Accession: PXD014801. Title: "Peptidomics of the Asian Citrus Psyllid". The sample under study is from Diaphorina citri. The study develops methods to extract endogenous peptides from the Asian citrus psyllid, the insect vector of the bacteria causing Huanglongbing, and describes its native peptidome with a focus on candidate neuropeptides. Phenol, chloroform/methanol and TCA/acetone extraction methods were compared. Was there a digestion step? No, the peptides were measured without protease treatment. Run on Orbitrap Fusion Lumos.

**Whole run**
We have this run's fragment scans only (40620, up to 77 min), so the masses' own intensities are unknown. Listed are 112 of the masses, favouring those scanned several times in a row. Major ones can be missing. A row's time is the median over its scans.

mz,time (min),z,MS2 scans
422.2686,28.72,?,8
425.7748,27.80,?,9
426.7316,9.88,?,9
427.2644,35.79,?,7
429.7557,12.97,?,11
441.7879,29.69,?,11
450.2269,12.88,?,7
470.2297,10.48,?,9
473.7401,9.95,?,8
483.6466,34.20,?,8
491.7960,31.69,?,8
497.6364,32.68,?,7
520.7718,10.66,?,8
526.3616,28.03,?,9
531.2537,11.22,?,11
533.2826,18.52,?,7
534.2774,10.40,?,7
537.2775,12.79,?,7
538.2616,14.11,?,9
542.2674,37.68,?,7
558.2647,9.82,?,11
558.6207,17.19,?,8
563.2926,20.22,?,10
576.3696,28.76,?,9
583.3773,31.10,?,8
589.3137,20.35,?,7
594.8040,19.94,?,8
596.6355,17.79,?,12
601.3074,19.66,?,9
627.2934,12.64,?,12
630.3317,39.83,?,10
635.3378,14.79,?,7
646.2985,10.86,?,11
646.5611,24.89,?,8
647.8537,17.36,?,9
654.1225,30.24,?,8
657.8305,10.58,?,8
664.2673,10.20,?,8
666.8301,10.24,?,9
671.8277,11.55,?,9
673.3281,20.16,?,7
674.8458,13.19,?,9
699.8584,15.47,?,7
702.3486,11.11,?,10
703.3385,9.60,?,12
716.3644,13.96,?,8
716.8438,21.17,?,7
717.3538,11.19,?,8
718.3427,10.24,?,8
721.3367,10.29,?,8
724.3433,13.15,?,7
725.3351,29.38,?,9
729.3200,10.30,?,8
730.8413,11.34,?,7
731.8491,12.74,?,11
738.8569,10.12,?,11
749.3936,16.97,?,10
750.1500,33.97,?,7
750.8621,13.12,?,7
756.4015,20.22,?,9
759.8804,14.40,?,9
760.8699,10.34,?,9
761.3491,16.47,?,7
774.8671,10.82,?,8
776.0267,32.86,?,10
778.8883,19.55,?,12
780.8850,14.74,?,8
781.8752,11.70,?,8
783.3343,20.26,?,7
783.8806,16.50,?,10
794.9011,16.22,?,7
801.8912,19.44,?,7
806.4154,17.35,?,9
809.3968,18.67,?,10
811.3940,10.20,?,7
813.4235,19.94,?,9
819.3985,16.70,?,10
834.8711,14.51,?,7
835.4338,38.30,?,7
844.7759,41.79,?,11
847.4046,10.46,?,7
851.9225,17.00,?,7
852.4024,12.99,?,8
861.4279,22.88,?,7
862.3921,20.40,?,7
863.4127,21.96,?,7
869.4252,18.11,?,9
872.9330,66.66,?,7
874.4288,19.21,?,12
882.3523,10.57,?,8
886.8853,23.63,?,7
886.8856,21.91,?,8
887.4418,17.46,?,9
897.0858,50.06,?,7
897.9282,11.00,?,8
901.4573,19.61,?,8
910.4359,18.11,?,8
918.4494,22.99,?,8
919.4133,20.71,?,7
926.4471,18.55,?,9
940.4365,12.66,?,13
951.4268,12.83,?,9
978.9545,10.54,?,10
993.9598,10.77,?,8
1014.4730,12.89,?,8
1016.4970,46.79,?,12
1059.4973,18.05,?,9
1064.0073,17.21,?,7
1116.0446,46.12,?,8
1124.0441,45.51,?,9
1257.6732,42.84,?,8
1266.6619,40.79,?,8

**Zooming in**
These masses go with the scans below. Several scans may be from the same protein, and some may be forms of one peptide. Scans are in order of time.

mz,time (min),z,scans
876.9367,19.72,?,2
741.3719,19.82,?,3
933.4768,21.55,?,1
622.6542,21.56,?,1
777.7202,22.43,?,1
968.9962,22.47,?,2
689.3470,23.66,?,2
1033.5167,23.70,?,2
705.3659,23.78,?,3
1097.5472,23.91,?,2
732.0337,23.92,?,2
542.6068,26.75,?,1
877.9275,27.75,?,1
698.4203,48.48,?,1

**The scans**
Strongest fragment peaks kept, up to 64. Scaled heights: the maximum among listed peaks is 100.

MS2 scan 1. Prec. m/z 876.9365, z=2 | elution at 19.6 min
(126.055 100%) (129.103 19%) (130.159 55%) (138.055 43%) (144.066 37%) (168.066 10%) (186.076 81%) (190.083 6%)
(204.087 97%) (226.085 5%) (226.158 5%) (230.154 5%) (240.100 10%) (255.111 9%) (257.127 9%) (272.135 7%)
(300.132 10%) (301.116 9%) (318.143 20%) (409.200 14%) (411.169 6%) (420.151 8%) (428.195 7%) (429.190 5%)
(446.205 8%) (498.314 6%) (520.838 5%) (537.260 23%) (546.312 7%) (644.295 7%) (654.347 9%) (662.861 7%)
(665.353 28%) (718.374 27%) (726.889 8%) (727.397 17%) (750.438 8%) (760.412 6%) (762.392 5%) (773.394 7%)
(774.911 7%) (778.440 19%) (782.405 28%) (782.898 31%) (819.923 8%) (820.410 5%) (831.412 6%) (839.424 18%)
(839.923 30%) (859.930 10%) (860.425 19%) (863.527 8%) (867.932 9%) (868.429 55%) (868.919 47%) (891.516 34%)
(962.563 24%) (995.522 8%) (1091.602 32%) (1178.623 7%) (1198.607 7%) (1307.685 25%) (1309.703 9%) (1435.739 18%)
Ranking:
1. DRHQKLLAESEQQNG: 99%
Annotated peaks: parent-NH3++ at 868.429; b7 at 891.516; b9 at 1091.602; b14++ isotope at 839.923; b5 at 665.353; b13++ at 782.405; b12++ at 718.374; b11 at 1307.685; b8 at 962.563; b4 at 537.260; y3 at 318.143; b6 at 778.440; b14++ at 839.424; b12 at 1435.739; b3 at 409.200; y3-H2O at 300.132; b11++ at 654.347; y3-NH3 at 301.116; b2-NH3 at 255.111; parent-H2O++ at 867.932; a7 at 863.527; a6 at 750.438; y4 at 446.205; y11-H2O at 1198.607; y4-H2O at 428.195; b2 at 272.135; b10 at 1178.623; b9++ at 546.312; b13-H2O++ at 773.394; y2 at 190.083

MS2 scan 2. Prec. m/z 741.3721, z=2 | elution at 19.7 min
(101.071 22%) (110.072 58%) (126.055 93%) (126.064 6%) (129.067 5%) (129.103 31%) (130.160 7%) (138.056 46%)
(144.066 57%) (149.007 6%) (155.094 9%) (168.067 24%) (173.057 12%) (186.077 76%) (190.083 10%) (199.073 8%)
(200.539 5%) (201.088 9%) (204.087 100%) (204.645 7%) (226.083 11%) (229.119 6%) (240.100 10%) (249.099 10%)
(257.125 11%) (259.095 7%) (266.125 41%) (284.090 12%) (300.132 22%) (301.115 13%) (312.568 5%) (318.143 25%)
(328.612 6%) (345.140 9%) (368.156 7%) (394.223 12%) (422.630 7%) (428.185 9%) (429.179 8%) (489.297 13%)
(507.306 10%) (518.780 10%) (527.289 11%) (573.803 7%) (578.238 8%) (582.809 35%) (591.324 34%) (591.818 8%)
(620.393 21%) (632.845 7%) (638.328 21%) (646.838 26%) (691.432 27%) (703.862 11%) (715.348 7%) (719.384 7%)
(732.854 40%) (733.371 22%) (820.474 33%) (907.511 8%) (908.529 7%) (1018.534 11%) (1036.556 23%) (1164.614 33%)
Relative to scan 1, this peptide measures about 271.13 Da lighter. Recurring here: scan 1's y2 and y3. Moved by the same mass: scan 1's b4 to 266.125 (b2 here), b5 to 394.223 (b3 here), b6 to 507.306 (b4 here), b7 to 620.393 (b5 here), b8 to 691.432 (b6 here).
Ranking:
1. HQKLLAESEQQNG: 99%
Annotated peaks: imm H at 110.072; b2 at 266.125; b10++ at 582.809; b7 at 820.474; b10 at 1164.614; b6 at 691.432; b11++ at 646.838; y3 at 318.143; b9 at 1036.556; y3-H2O at 300.132; imm Q at 101.071; b11-NH3++ at 638.328; b5 at 620.393; y3-NH3 at 301.115; b4-H2O at 489.297; b3 at 394.223; y2-NH3 at 173.057; b12++ at 703.862; b9-H2O at 1018.534; internal-QQ at 257.125; b9++ at 518.780; b4 at 507.306; b2-NH3 at 249.099; y2 at 190.083; internal-AE at 201.088; b8 at 907.511; y4-NH3 at 429.179; b10-H2O++ at 573.803

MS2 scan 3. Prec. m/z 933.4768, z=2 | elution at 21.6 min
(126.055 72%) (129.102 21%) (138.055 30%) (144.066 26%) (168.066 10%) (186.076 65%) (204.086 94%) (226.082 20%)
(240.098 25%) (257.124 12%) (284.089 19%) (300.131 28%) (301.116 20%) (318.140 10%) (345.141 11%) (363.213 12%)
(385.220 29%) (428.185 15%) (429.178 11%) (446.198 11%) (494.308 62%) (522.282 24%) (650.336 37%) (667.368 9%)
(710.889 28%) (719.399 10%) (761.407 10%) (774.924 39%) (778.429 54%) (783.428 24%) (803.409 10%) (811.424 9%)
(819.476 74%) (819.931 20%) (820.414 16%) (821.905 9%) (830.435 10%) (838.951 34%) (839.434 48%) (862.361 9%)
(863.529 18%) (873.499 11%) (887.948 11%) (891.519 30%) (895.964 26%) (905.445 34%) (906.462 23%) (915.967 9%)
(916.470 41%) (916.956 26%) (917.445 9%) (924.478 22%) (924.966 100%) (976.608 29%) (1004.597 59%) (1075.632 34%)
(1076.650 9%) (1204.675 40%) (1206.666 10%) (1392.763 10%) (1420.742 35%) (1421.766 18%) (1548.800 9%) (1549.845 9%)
Compared with scan 1, the neutral mass is about 113.08 Da heavier. The peaks in common include scan 1's y3 and y4. Shifted by that mass: scan 1's b2 to 385.220 (b3 here), b3 to 522.282 (b4 here), b4 to 650.336 (b5 here), b5 to 778.429 (b6 here), b6 to 891.519 (b7 here).
Ranking:
1. IDRHQKLLAESEQQNG: 99%
Annotated peaks: parent-NH3++ at 924.966; b8 at 1004.597; b6 at 778.429; b10 at 1204.675; b13++ at 774.924; b5 at 650.336; b12 at 1420.742; b14++ at 838.951; b9 at 1075.632; b7 at 891.519; a8 at 976.608; b3 at 385.220; b12++ at 710.889; y3-H2O at 300.131; b15++ at 895.964; b4 at 522.282; parent-H2O++ at 924.478; y3-NH3 at 301.116; y4-H2O at 428.185; internal-QQ at 257.124; b7-H2O at 873.499; internal-SEQ at 345.141; y4 at 446.198; y4-NH3 at 429.178; b14-NH3++ at 830.435; y3 at 318.140; b6-NH3 at 761.407; a12 at 1392.763; y8 at 862.361; b13 at 1548.800

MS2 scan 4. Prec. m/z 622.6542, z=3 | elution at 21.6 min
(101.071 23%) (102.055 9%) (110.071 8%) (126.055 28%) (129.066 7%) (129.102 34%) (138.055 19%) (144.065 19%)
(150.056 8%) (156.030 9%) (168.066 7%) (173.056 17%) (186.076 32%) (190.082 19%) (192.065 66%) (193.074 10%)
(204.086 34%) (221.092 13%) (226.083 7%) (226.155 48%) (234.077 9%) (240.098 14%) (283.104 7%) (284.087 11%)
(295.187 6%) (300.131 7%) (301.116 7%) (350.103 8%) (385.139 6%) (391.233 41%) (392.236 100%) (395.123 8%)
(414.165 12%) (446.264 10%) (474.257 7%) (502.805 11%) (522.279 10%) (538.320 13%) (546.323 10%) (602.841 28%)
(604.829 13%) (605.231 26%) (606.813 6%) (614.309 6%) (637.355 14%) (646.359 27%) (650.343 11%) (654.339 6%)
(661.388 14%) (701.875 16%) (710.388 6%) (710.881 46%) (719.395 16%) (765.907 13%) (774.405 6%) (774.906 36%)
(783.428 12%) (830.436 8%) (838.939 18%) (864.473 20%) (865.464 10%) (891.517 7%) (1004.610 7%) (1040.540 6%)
Same neutral mass as scan 3, at another charge and at about the same time. Recurring here: that scan's b4, b5, b7, b8, b12++, b13++ and b14++.
Ranking:
1. IDRHQKLLAESEQQNG: 99%
Annotated peaks: b12++ at 710.881; b13++ at 774.906; b10++ at 602.841; b11++ at 646.359; imm Q at 101.071; y2 at 190.082; b14++ at 838.939; y2-NH3 at 173.056; b12-H2O++ at 701.875; b11-H2O++ at 637.355; b9++ at 538.320; b13-H2O++ at 765.907; b8++ at 502.805; b5 at 650.343; b4 at 522.279; b7++ at 446.264; imm E at 102.055; b14-NH3++ at 830.436; imm H at 110.071; y3-NH3 at 301.116; b8 at 1004.610; y3-H2O at 300.131; b7 at 891.517

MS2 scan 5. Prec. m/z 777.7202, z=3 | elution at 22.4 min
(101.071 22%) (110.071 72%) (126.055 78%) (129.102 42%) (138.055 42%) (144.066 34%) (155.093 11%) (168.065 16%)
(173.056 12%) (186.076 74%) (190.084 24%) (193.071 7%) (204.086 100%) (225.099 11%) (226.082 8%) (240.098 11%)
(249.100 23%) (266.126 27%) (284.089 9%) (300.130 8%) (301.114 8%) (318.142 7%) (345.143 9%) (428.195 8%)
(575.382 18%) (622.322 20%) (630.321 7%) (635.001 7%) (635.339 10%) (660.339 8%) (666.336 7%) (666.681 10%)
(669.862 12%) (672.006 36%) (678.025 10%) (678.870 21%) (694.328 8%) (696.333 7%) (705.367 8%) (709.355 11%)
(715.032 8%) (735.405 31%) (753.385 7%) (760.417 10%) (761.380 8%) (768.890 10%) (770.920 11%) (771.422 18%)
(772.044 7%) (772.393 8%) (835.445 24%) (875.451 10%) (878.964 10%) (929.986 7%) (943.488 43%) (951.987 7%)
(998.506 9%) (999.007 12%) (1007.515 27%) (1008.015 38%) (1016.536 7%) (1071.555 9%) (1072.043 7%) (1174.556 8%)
Relative to scan 4, this peptide measures about 465.20 Da heavier. Recurring here: scan 4's y2. Shifted by that mass, divided by the ion's charge: that scan's b7++ to 678.870 (b11++ here), b8++ to 735.405 (b12++ here), b9++ to 770.920 (b13++ here), b10++ to 835.445 (b14++ here), b11++ to 878.964 (b15++ here).
Ranking:
1. HQEAIDRHQKLLAESEQQNG: 99%
Annotated peaks: imm H at 110.071; b16++ at 943.488; b17++ isotope at 1008.015; b12++ at 735.405; b2 at 266.126; b17++ at 1007.515; b14++ at 835.445; y2 at 190.084; b2-NH3 at 249.100; imm Q at 101.071; b11++ at 678.870; b10++ at 622.322; b13++ isotope at 771.422; b11-H2O++ at 669.862; b17-NH3++ at 999.007; y2-NH3 at 173.056; b13++ at 770.920; b15++ at 878.964; b17-H2O++ at 998.506; b18++ at 1071.555; internal-SEQ at 345.143; y3-H2O at 300.130; b6 at 694.328; y3-NH3 at 301.114; y4-H2O at 428.195; y3 at 318.142; parent-NH3+++ at 772.044

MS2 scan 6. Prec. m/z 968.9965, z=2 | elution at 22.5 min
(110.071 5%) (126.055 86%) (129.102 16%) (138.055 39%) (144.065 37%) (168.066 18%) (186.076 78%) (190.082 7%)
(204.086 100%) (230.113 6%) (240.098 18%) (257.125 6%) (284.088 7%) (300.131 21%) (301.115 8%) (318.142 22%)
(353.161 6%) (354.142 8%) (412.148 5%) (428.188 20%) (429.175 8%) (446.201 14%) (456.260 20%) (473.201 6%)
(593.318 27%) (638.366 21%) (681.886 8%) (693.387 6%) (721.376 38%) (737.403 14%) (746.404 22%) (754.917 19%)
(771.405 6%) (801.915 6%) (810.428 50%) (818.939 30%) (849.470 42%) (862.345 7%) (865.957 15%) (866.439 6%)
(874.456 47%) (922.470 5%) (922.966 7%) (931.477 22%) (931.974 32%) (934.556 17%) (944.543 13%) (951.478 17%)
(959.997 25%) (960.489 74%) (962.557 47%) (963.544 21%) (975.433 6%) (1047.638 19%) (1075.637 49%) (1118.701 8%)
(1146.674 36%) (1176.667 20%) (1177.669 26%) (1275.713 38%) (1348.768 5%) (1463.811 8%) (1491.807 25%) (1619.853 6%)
Compared with scan 4, this peptide measures about 71.04 Da heavier. Shared peaks include that scan's y2. Shifted by that mass, divided by the ion's charge: that scan's b4 to 593.318 (b5 here), b5 to 721.376 (b6 here), b7 to 962.557 (b8 here), b8 to 1075.637 (b9 here), b10++ to 638.366 (b11++ here).
Ranking:
1. AIDRHQKLLAESEQQNG: 99%
Annotated peaks: parent-NH3++ at 960.489; b14++ at 810.428; b9 at 1075.637; b15++ at 874.456; b8 at 962.557; b7 at 849.470; b6 at 721.376; b11 at 1275.713; b10 at 1146.674; b16++ isotope at 931.974; b5 at 593.318; parent-H2O++ at 959.997; b13 at 1491.807; y3 at 318.142; b13++ at 746.404; b16++ at 931.477; b11++ at 638.366; y3-H2O at 300.131; y4-H2O at 428.188; b4 at 456.260; a9 at 1047.638; a8 at 934.556; b15-NH3++ at 865.957; b13-H2O++ at 737.403; y4 at 446.201; b8-H2O at 944.543; b12++ at 681.886; y4-NH3 at 429.175; y3-NH3 at 301.115; y8 at 862.345; y2 at 190.082; b16-NH3++ at 922.966; y9 at 975.433; internal-QQ at 257.125; b14-NH3++ at 801.915; internal-SEQQ at 473.201; b14 at 1619.853; b16-H2O++ at 922.470; imm H at 110.071

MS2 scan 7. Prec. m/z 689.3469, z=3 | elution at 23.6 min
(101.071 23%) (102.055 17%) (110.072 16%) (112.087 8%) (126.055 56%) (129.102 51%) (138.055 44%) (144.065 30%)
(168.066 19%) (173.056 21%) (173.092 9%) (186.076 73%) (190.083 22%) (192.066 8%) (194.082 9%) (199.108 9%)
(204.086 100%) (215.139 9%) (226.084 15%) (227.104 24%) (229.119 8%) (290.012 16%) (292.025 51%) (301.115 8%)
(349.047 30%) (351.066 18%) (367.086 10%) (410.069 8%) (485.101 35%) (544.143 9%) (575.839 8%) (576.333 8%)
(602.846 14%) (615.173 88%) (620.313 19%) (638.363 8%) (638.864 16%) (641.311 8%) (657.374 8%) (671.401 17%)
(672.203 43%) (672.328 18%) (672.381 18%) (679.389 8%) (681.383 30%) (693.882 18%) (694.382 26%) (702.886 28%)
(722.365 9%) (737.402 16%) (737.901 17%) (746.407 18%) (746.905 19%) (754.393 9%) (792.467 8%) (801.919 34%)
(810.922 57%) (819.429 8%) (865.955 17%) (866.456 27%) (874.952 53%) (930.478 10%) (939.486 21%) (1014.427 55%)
Compared with scan 6, this peptide measures about 129.04 Da heavier. The peaks in common include that scan's y2. Shifted by that mass, divided by the ion's charge: that scan's b5 to 722.365 (b6 here), b11++ to 702.886 (b12++ here), b12++ to 746.407 (b13++ here), b13++ to 810.922 (b14++ here), b14++ to 874.952 (b15++ here).
Ranking:
1. EAIDRHQKLLAESEQQNG: 99%
Annotated peaks: b14++ at 810.922; b15++ at 874.952; b14-H2O++ at 801.919; b12++ at 702.886; b15-H2O++ isotope at 866.456; b12-NH3++ at 694.382; imm Q at 101.071; y2 at 190.083; y2-NH3 at 173.056; b13++ isotope at 746.905; b12-H2O++ at 693.882; b13++ at 746.407; b15-H2O++ at 865.955; a1 at 102.055; b13-H2O++ isotope at 737.901; imm H at 110.072; b13-H2O++ at 737.402; b10++ at 602.846; b16-NH3++ at 930.478; b6 at 722.365; a2 at 173.092; y3-NH3 at 301.115; y14++ at 819.429; imm R-NH3 at 112.087; b11++ at 638.363

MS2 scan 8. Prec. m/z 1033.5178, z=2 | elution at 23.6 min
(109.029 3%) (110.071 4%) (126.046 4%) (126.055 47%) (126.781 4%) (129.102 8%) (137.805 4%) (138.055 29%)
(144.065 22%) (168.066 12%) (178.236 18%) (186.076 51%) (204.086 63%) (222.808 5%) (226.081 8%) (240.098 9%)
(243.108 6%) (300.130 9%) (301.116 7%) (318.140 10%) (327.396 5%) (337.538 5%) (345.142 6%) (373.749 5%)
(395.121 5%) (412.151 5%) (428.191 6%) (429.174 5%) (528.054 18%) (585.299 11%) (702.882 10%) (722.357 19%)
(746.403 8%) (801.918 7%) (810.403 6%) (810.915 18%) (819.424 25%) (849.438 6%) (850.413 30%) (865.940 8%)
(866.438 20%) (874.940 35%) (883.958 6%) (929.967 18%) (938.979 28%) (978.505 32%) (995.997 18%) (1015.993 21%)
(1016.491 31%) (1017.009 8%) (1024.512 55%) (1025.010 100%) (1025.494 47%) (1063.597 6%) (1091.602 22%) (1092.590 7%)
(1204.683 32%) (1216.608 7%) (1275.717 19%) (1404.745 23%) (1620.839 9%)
Same neutral mass as scan 7, at another charge and at about the same time. The peaks in common include that scan's b6, b12++, b13++, b14++, b15++ and y14++.
Ranking:
1. EAIDRHQKLLAESEQQNG: 99%
Annotated peaks: parent-NH3++ at 1025.010; parent-H2O++ at 1024.512; b15++ at 874.940; b8 at 978.505; b10 at 1204.683; b7 at 850.413; b16++ at 938.979; y14++ at 819.424; b12 at 1404.745; b9 at 1091.602; b15-NH3++ at 866.438; b6 at 722.357; b11 at 1275.717; b16-H2O++ at 929.967; b14++ at 810.915; b17++ at 995.997; b5 at 585.299; y3 at 318.140; b12++ at 702.882; b14 at 1620.839; y3-H2O at 300.130; b13++ at 746.403; b15-H2O++ at 865.940; b14-H2O++ at 801.918; y3-NH3 at 301.116; y11 at 1216.608; a9 at 1063.597; internal-QN at 243.108; internal-SEQ at 345.142; y14-H2O++ at 810.403; y4-H2O at 428.191; y4-NH3 at 429.174; imm H at 110.071

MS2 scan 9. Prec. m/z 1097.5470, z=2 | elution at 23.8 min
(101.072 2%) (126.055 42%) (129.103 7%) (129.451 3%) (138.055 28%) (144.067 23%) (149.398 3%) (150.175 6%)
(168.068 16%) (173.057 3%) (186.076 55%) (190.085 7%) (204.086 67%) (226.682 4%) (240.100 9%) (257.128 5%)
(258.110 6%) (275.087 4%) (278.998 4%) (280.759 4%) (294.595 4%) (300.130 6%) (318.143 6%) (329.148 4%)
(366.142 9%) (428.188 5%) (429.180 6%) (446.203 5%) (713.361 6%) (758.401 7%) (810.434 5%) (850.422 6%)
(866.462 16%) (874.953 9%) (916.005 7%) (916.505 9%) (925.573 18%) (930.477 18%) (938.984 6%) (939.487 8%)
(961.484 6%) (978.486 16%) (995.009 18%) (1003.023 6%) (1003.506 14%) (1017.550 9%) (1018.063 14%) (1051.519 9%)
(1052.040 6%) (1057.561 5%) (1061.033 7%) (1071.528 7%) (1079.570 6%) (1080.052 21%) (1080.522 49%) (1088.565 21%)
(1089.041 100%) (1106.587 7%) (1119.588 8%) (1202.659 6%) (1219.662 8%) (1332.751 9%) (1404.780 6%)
Relative to scan 8, this peptide measures about 128.06 Da heavier. Shared peaks include scan 8's y3. Moved by the same mass: scan 8's b5 to 713.361 (b6 here), b6 to 850.422 (b7 here), b7 to 978.486 (b8 here), b8 to 1106.587 (b9 here), b9 to 1219.662 (b10 here).
Ranking:
1. QEAIDRHQKLLAESEQQNG: 99%
Annotated peaks: parent-NH3++ at 1089.041; b9-H2O at 1088.565; b16-NH3++ at 930.477; b8 at 978.486; b11 at 1332.751; b15++ at 874.953; b18-NH3++ at 1051.519; b2-H2O at 240.100; b16++ isotope at 939.487; b10 at 1219.662; b9 at 1106.587; b13-NH3++ at 758.401; y2 at 190.085; b6 at 713.361; b17++ at 1003.023; b7 at 850.422; y3-H2O at 300.130; b16++ at 938.984; y3 at 318.143; b2 at 258.110; y4-NH3 at 429.180; y4 at 446.203; y4-H2O at 428.188; b14++ at 810.434; b3 at 329.148; y2-NH3 at 173.057; a1 at 101.072

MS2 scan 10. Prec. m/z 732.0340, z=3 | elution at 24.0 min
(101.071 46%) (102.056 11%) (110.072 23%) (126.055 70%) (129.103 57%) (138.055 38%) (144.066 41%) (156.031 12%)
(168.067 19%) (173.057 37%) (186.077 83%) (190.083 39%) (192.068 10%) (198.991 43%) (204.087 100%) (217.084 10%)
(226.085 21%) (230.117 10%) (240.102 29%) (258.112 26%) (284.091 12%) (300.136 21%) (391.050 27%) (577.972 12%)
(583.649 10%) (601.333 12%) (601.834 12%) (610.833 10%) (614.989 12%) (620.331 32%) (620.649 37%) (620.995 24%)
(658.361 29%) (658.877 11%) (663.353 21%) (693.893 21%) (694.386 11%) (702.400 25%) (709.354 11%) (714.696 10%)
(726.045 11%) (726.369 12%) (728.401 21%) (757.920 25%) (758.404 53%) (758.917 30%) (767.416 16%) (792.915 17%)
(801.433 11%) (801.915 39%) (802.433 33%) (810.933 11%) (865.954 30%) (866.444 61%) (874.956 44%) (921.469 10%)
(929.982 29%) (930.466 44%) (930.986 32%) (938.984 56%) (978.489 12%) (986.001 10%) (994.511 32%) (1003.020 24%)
The same neutral mass as scan 9, at another charge and at about the same time. Shared peaks include scan 9's b2, b8, b15++, b16++, b17++ and y2.
Ranking:
1. QEAIDRHQKLLAESEQQNG: 90%
Annotated peaks: b15-NH3++ at 866.444; b16++ at 938.984; b13-NH3++ at 758.404; a1 at 101.071; b16-NH3++ at 930.466; b15++ at 874.956; b14-NH3++ at 801.915; y2 at 190.083; y2-NH3 at 173.057; b17-NH3++ at 994.511; b15-H2O++ at 865.954; b2-H2O at 240.102; b16-H2O++ at 929.982; b11-NH3++ at 658.361; b2 at 258.112; b13-H2O++ at 757.920; b12++ at 702.400; b17++ at 1003.020; imm H at 110.072; y3-H2O at 300.136; b12-NH3++ at 693.893; b10-NH3++ at 601.834; b10-H2O++ at 601.333; b8 at 978.489; parent-NH3+++ at 726.369; b14-H2O++ at 801.433; y14-NH3++ at 810.933; imm E at 102.056; parent-H2O+++ at 726.045; a2 at 230.117; internal-ES at 217.084

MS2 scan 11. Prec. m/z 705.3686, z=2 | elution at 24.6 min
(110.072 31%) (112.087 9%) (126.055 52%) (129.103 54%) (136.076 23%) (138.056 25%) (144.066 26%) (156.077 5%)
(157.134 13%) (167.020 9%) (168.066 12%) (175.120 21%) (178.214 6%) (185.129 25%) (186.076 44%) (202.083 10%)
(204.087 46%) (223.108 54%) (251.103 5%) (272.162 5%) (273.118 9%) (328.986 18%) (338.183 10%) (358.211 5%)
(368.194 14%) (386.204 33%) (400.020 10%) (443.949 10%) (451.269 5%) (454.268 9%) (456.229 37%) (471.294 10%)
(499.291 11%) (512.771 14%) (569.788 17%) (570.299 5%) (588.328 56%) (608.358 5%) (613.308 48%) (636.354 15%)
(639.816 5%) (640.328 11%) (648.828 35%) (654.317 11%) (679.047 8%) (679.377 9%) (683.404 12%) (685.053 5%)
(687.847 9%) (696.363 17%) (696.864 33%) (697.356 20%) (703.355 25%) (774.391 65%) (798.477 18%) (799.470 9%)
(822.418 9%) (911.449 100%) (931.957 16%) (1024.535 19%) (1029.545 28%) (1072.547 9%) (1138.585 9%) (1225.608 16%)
Ranking:
1. IASNIHADHLYR: 99%
Annotated peaks: y7 at 911.449; y6 at 774.391; y4 at 588.328; y10++ at 613.308; y7++ at 456.229; y11++ at 648.828; b4 at 386.204; parent-NH3++ at 696.864; imm H at 110.072; b2 at 185.129; y5 at 703.355; imm Y at 136.076; y1 at 175.120; y8 at 1024.535; parent-H2O++ at 696.363; y9++ at 569.788; y10 at 1225.608; b6 at 636.354; y8++ at 512.771; b4-H2O at 368.194; a2 at 157.134; b5 at 499.291; a5 at 471.294; y2 at 338.183; internal-SN at 202.083; b8 at 822.418; internal-ASN at 273.118; y9 at 1138.585; imm R-NH3 at 112.087; b10 at 1072.547; y3 at 451.269; b3 at 272.162; y11-H2O++ at 639.816; a4 at 358.211

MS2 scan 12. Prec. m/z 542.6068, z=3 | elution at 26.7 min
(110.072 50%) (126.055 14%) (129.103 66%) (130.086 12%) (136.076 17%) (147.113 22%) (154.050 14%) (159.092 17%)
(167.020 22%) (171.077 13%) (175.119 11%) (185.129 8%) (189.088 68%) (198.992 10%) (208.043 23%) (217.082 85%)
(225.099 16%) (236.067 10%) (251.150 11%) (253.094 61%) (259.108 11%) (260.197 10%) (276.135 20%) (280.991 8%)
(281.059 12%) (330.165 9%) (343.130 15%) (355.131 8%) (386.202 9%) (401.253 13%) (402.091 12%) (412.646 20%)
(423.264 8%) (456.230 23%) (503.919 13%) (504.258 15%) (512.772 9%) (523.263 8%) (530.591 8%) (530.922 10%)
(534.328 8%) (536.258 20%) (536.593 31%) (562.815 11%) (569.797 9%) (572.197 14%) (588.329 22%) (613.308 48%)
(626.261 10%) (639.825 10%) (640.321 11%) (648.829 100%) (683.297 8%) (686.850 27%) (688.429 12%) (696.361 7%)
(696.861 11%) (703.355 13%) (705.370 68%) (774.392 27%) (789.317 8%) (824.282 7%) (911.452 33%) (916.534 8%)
Relative to scan 11, this peptide measures about 216.08 Da heavier. Shared peaks include scan 11's y5, y6, y7, y7++, y8++, y9++, y10++ and y11++.
Ranking:
1. SEIASNIHADHLYR: 99%
Annotated peaks: y11++ at 648.829; b2 at 217.082; a2 at 189.088; y12++ at 705.370; internal-DH at 253.094; imm H at 110.072; y10++ at 613.308; y7 at 911.452; y6 at 774.392; y7++ at 456.230; y4 at 588.329; imm Y at 136.076; internal-DH-CO at 225.099; y8-NH3++ at 504.258; y5 at 703.355; y12-NH3++ at 696.861; internal-IH at 251.150; y11-NH3++ at 640.321; y1 at 175.119; y11-H2O++ at 639.825; y8++ at 512.772; y9++ at 569.797; internal-IASN at 386.202; b3 at 330.165; internal-IA at 185.129; y12-H2O++ at 696.361

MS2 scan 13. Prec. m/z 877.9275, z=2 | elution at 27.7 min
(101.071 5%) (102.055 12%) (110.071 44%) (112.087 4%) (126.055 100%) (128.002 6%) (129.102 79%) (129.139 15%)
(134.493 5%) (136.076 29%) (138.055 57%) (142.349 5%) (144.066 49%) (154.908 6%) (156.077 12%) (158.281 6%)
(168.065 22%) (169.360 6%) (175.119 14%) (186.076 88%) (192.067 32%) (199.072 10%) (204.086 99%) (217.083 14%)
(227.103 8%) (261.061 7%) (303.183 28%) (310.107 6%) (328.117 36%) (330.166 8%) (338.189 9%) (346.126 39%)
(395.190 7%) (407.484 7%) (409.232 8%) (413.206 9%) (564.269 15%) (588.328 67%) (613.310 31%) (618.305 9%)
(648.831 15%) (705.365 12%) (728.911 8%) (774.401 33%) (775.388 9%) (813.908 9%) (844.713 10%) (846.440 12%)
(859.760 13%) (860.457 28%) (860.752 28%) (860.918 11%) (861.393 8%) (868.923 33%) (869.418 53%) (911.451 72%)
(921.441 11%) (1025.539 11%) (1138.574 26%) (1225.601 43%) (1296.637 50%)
Compared with scan 12, the neutral mass is about 129.04 Da heavier. Shared peaks include scan 12's y1, y4, y6, y7, y10++, y11++ and y12++. Moved by the same mass: that scan's b2 to 346.126 (b3 here).
Ranking:
1. ESEIASNIHADHLYR: 99%
Annotated peaks: y7 at 911.451; y4 at 588.328; parent-NH3++ at 869.418; y11 at 1296.637; imm H at 110.071; y10 at 1225.601; b3 at 346.126; b3-H2O at 328.117; y6 at 774.401; parent-H2O++ at 868.923; y10++ at 613.310; imm Y at 136.076; y9 at 1138.574; y11++ at 648.831; b2 at 217.083; y1 at 175.119; a1 at 102.055; y12++ at 705.365; b2-H2O at 199.072; y2 at 338.189; internal-SEI at 330.166; imm R-NH3 at 112.087

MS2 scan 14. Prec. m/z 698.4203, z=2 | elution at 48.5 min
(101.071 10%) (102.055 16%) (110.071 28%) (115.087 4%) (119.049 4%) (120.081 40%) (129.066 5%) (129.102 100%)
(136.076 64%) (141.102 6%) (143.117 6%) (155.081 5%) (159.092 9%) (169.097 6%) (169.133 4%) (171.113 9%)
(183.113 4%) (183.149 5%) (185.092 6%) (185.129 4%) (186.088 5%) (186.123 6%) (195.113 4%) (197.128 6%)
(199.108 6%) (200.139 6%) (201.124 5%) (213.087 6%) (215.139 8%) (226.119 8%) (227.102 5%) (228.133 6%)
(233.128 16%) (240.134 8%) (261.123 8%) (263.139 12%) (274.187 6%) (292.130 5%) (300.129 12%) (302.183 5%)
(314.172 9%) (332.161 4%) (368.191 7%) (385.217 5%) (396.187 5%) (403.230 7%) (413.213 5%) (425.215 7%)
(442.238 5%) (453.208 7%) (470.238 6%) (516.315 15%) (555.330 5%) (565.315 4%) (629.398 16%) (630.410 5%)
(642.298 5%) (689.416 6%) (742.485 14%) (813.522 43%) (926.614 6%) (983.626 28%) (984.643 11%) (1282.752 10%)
Ranking:
1. IGGGQGIALLIERV: 99%
Annotated peaks: y7 at 813.522; y9 at 983.626; y5 at 629.398; imm E at 102.055; y4 at 516.315; y6 at 742.485; internal-GGGQ at 300.129; y13 at 1282.752; imm Q at 101.071; b2 at 171.113; y3 at 403.230; b6-NH3 at 453.208; y8 at 926.614; b3 at 228.133; a3 at 200.139; b6 at 470.238; y2 at 274.187; a2 at 143.117; parent-H2O++ at 689.416; a6 at 442.238; y3-H2O at 385.217; b5 at 413.213; b5-NH3 at 396.187; b7-H2O at 565.315

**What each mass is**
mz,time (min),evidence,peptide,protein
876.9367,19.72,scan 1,DRHQKLLAESEQQNG,ATP synthase F1 subunit epsilon (A0A1S3DF84)
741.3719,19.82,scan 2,HQKLLAESEQQNG,ATP synthase F1 subunit epsilon (A0A1S3DF84)
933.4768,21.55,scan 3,IDRHQKLLAESEQQNG,ATP synthase F1 subunit epsilon (A0A1S3DF84)
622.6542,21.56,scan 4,IDRHQKLLAESEQQNG,ATP synthase F1 subunit epsilon (A0A1S3DF84)
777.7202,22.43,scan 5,HQEAIDRHQKLLAESEQQNG,ATP synthase F1 subunit epsilon (A0A1S3DF84)
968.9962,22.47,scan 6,AIDRHQKLLAESEQQNG,ATP synthase F1 subunit epsilon (A0A1S3DF84)
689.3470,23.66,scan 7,EAIDRHQKLLAESEQQNG,ATP synthase F1 subunit epsilon (A0A1S3DF84)
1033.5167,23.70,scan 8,EAIDRHQKLLAESEQQNG,ATP synthase F1 subunit epsilon (A0A1S3DF84)
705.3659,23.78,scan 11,IASNIHADHLYR,NADH-ubiquinone oxidoreductase subunit 8 (A0A1S4EB99)
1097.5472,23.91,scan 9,QEAIDRHQKLLAESEQQNG,ATP synthase F1 subunit epsilon (A0A1S3DF84)
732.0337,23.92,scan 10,QEAIDRHQKLLAESEQQNG,ATP synthase F1 subunit epsilon (A0A1S3DF84)
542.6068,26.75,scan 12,SEIASNIHADHLYR,NADH-ubiquinone oxidoreductase subunit 8 (A0A1S4EB99)
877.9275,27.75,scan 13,ESEIASNIHADHLYR,NADH-ubiquinone oxidoreductase subunit 8 (A0A1S4EB99)
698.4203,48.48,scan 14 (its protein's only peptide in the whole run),IGGGQGIALLIERV,"3-ketoacyl-CoA thiolase, mitochondrial isoform X1 (A0A1S3DBF4) (rests on one peptide)"

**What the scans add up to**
- Scans 1, 2, 3, 4, 5, 6, 7, 8, 9 and 10: 7 peptides of ATP synthase F1 subunit epsilon (LOC103517300, A0A1S3DF84). These scans cover residues 91-110 of its 110 residues.
- Scans 11, 12 and 13: 3 peptides of NADH-ubiquinone oxidoreductase subunit 8 (LOC103508771, A0A1S4EB99). These scans cover residues 233-247 of its 247 residues.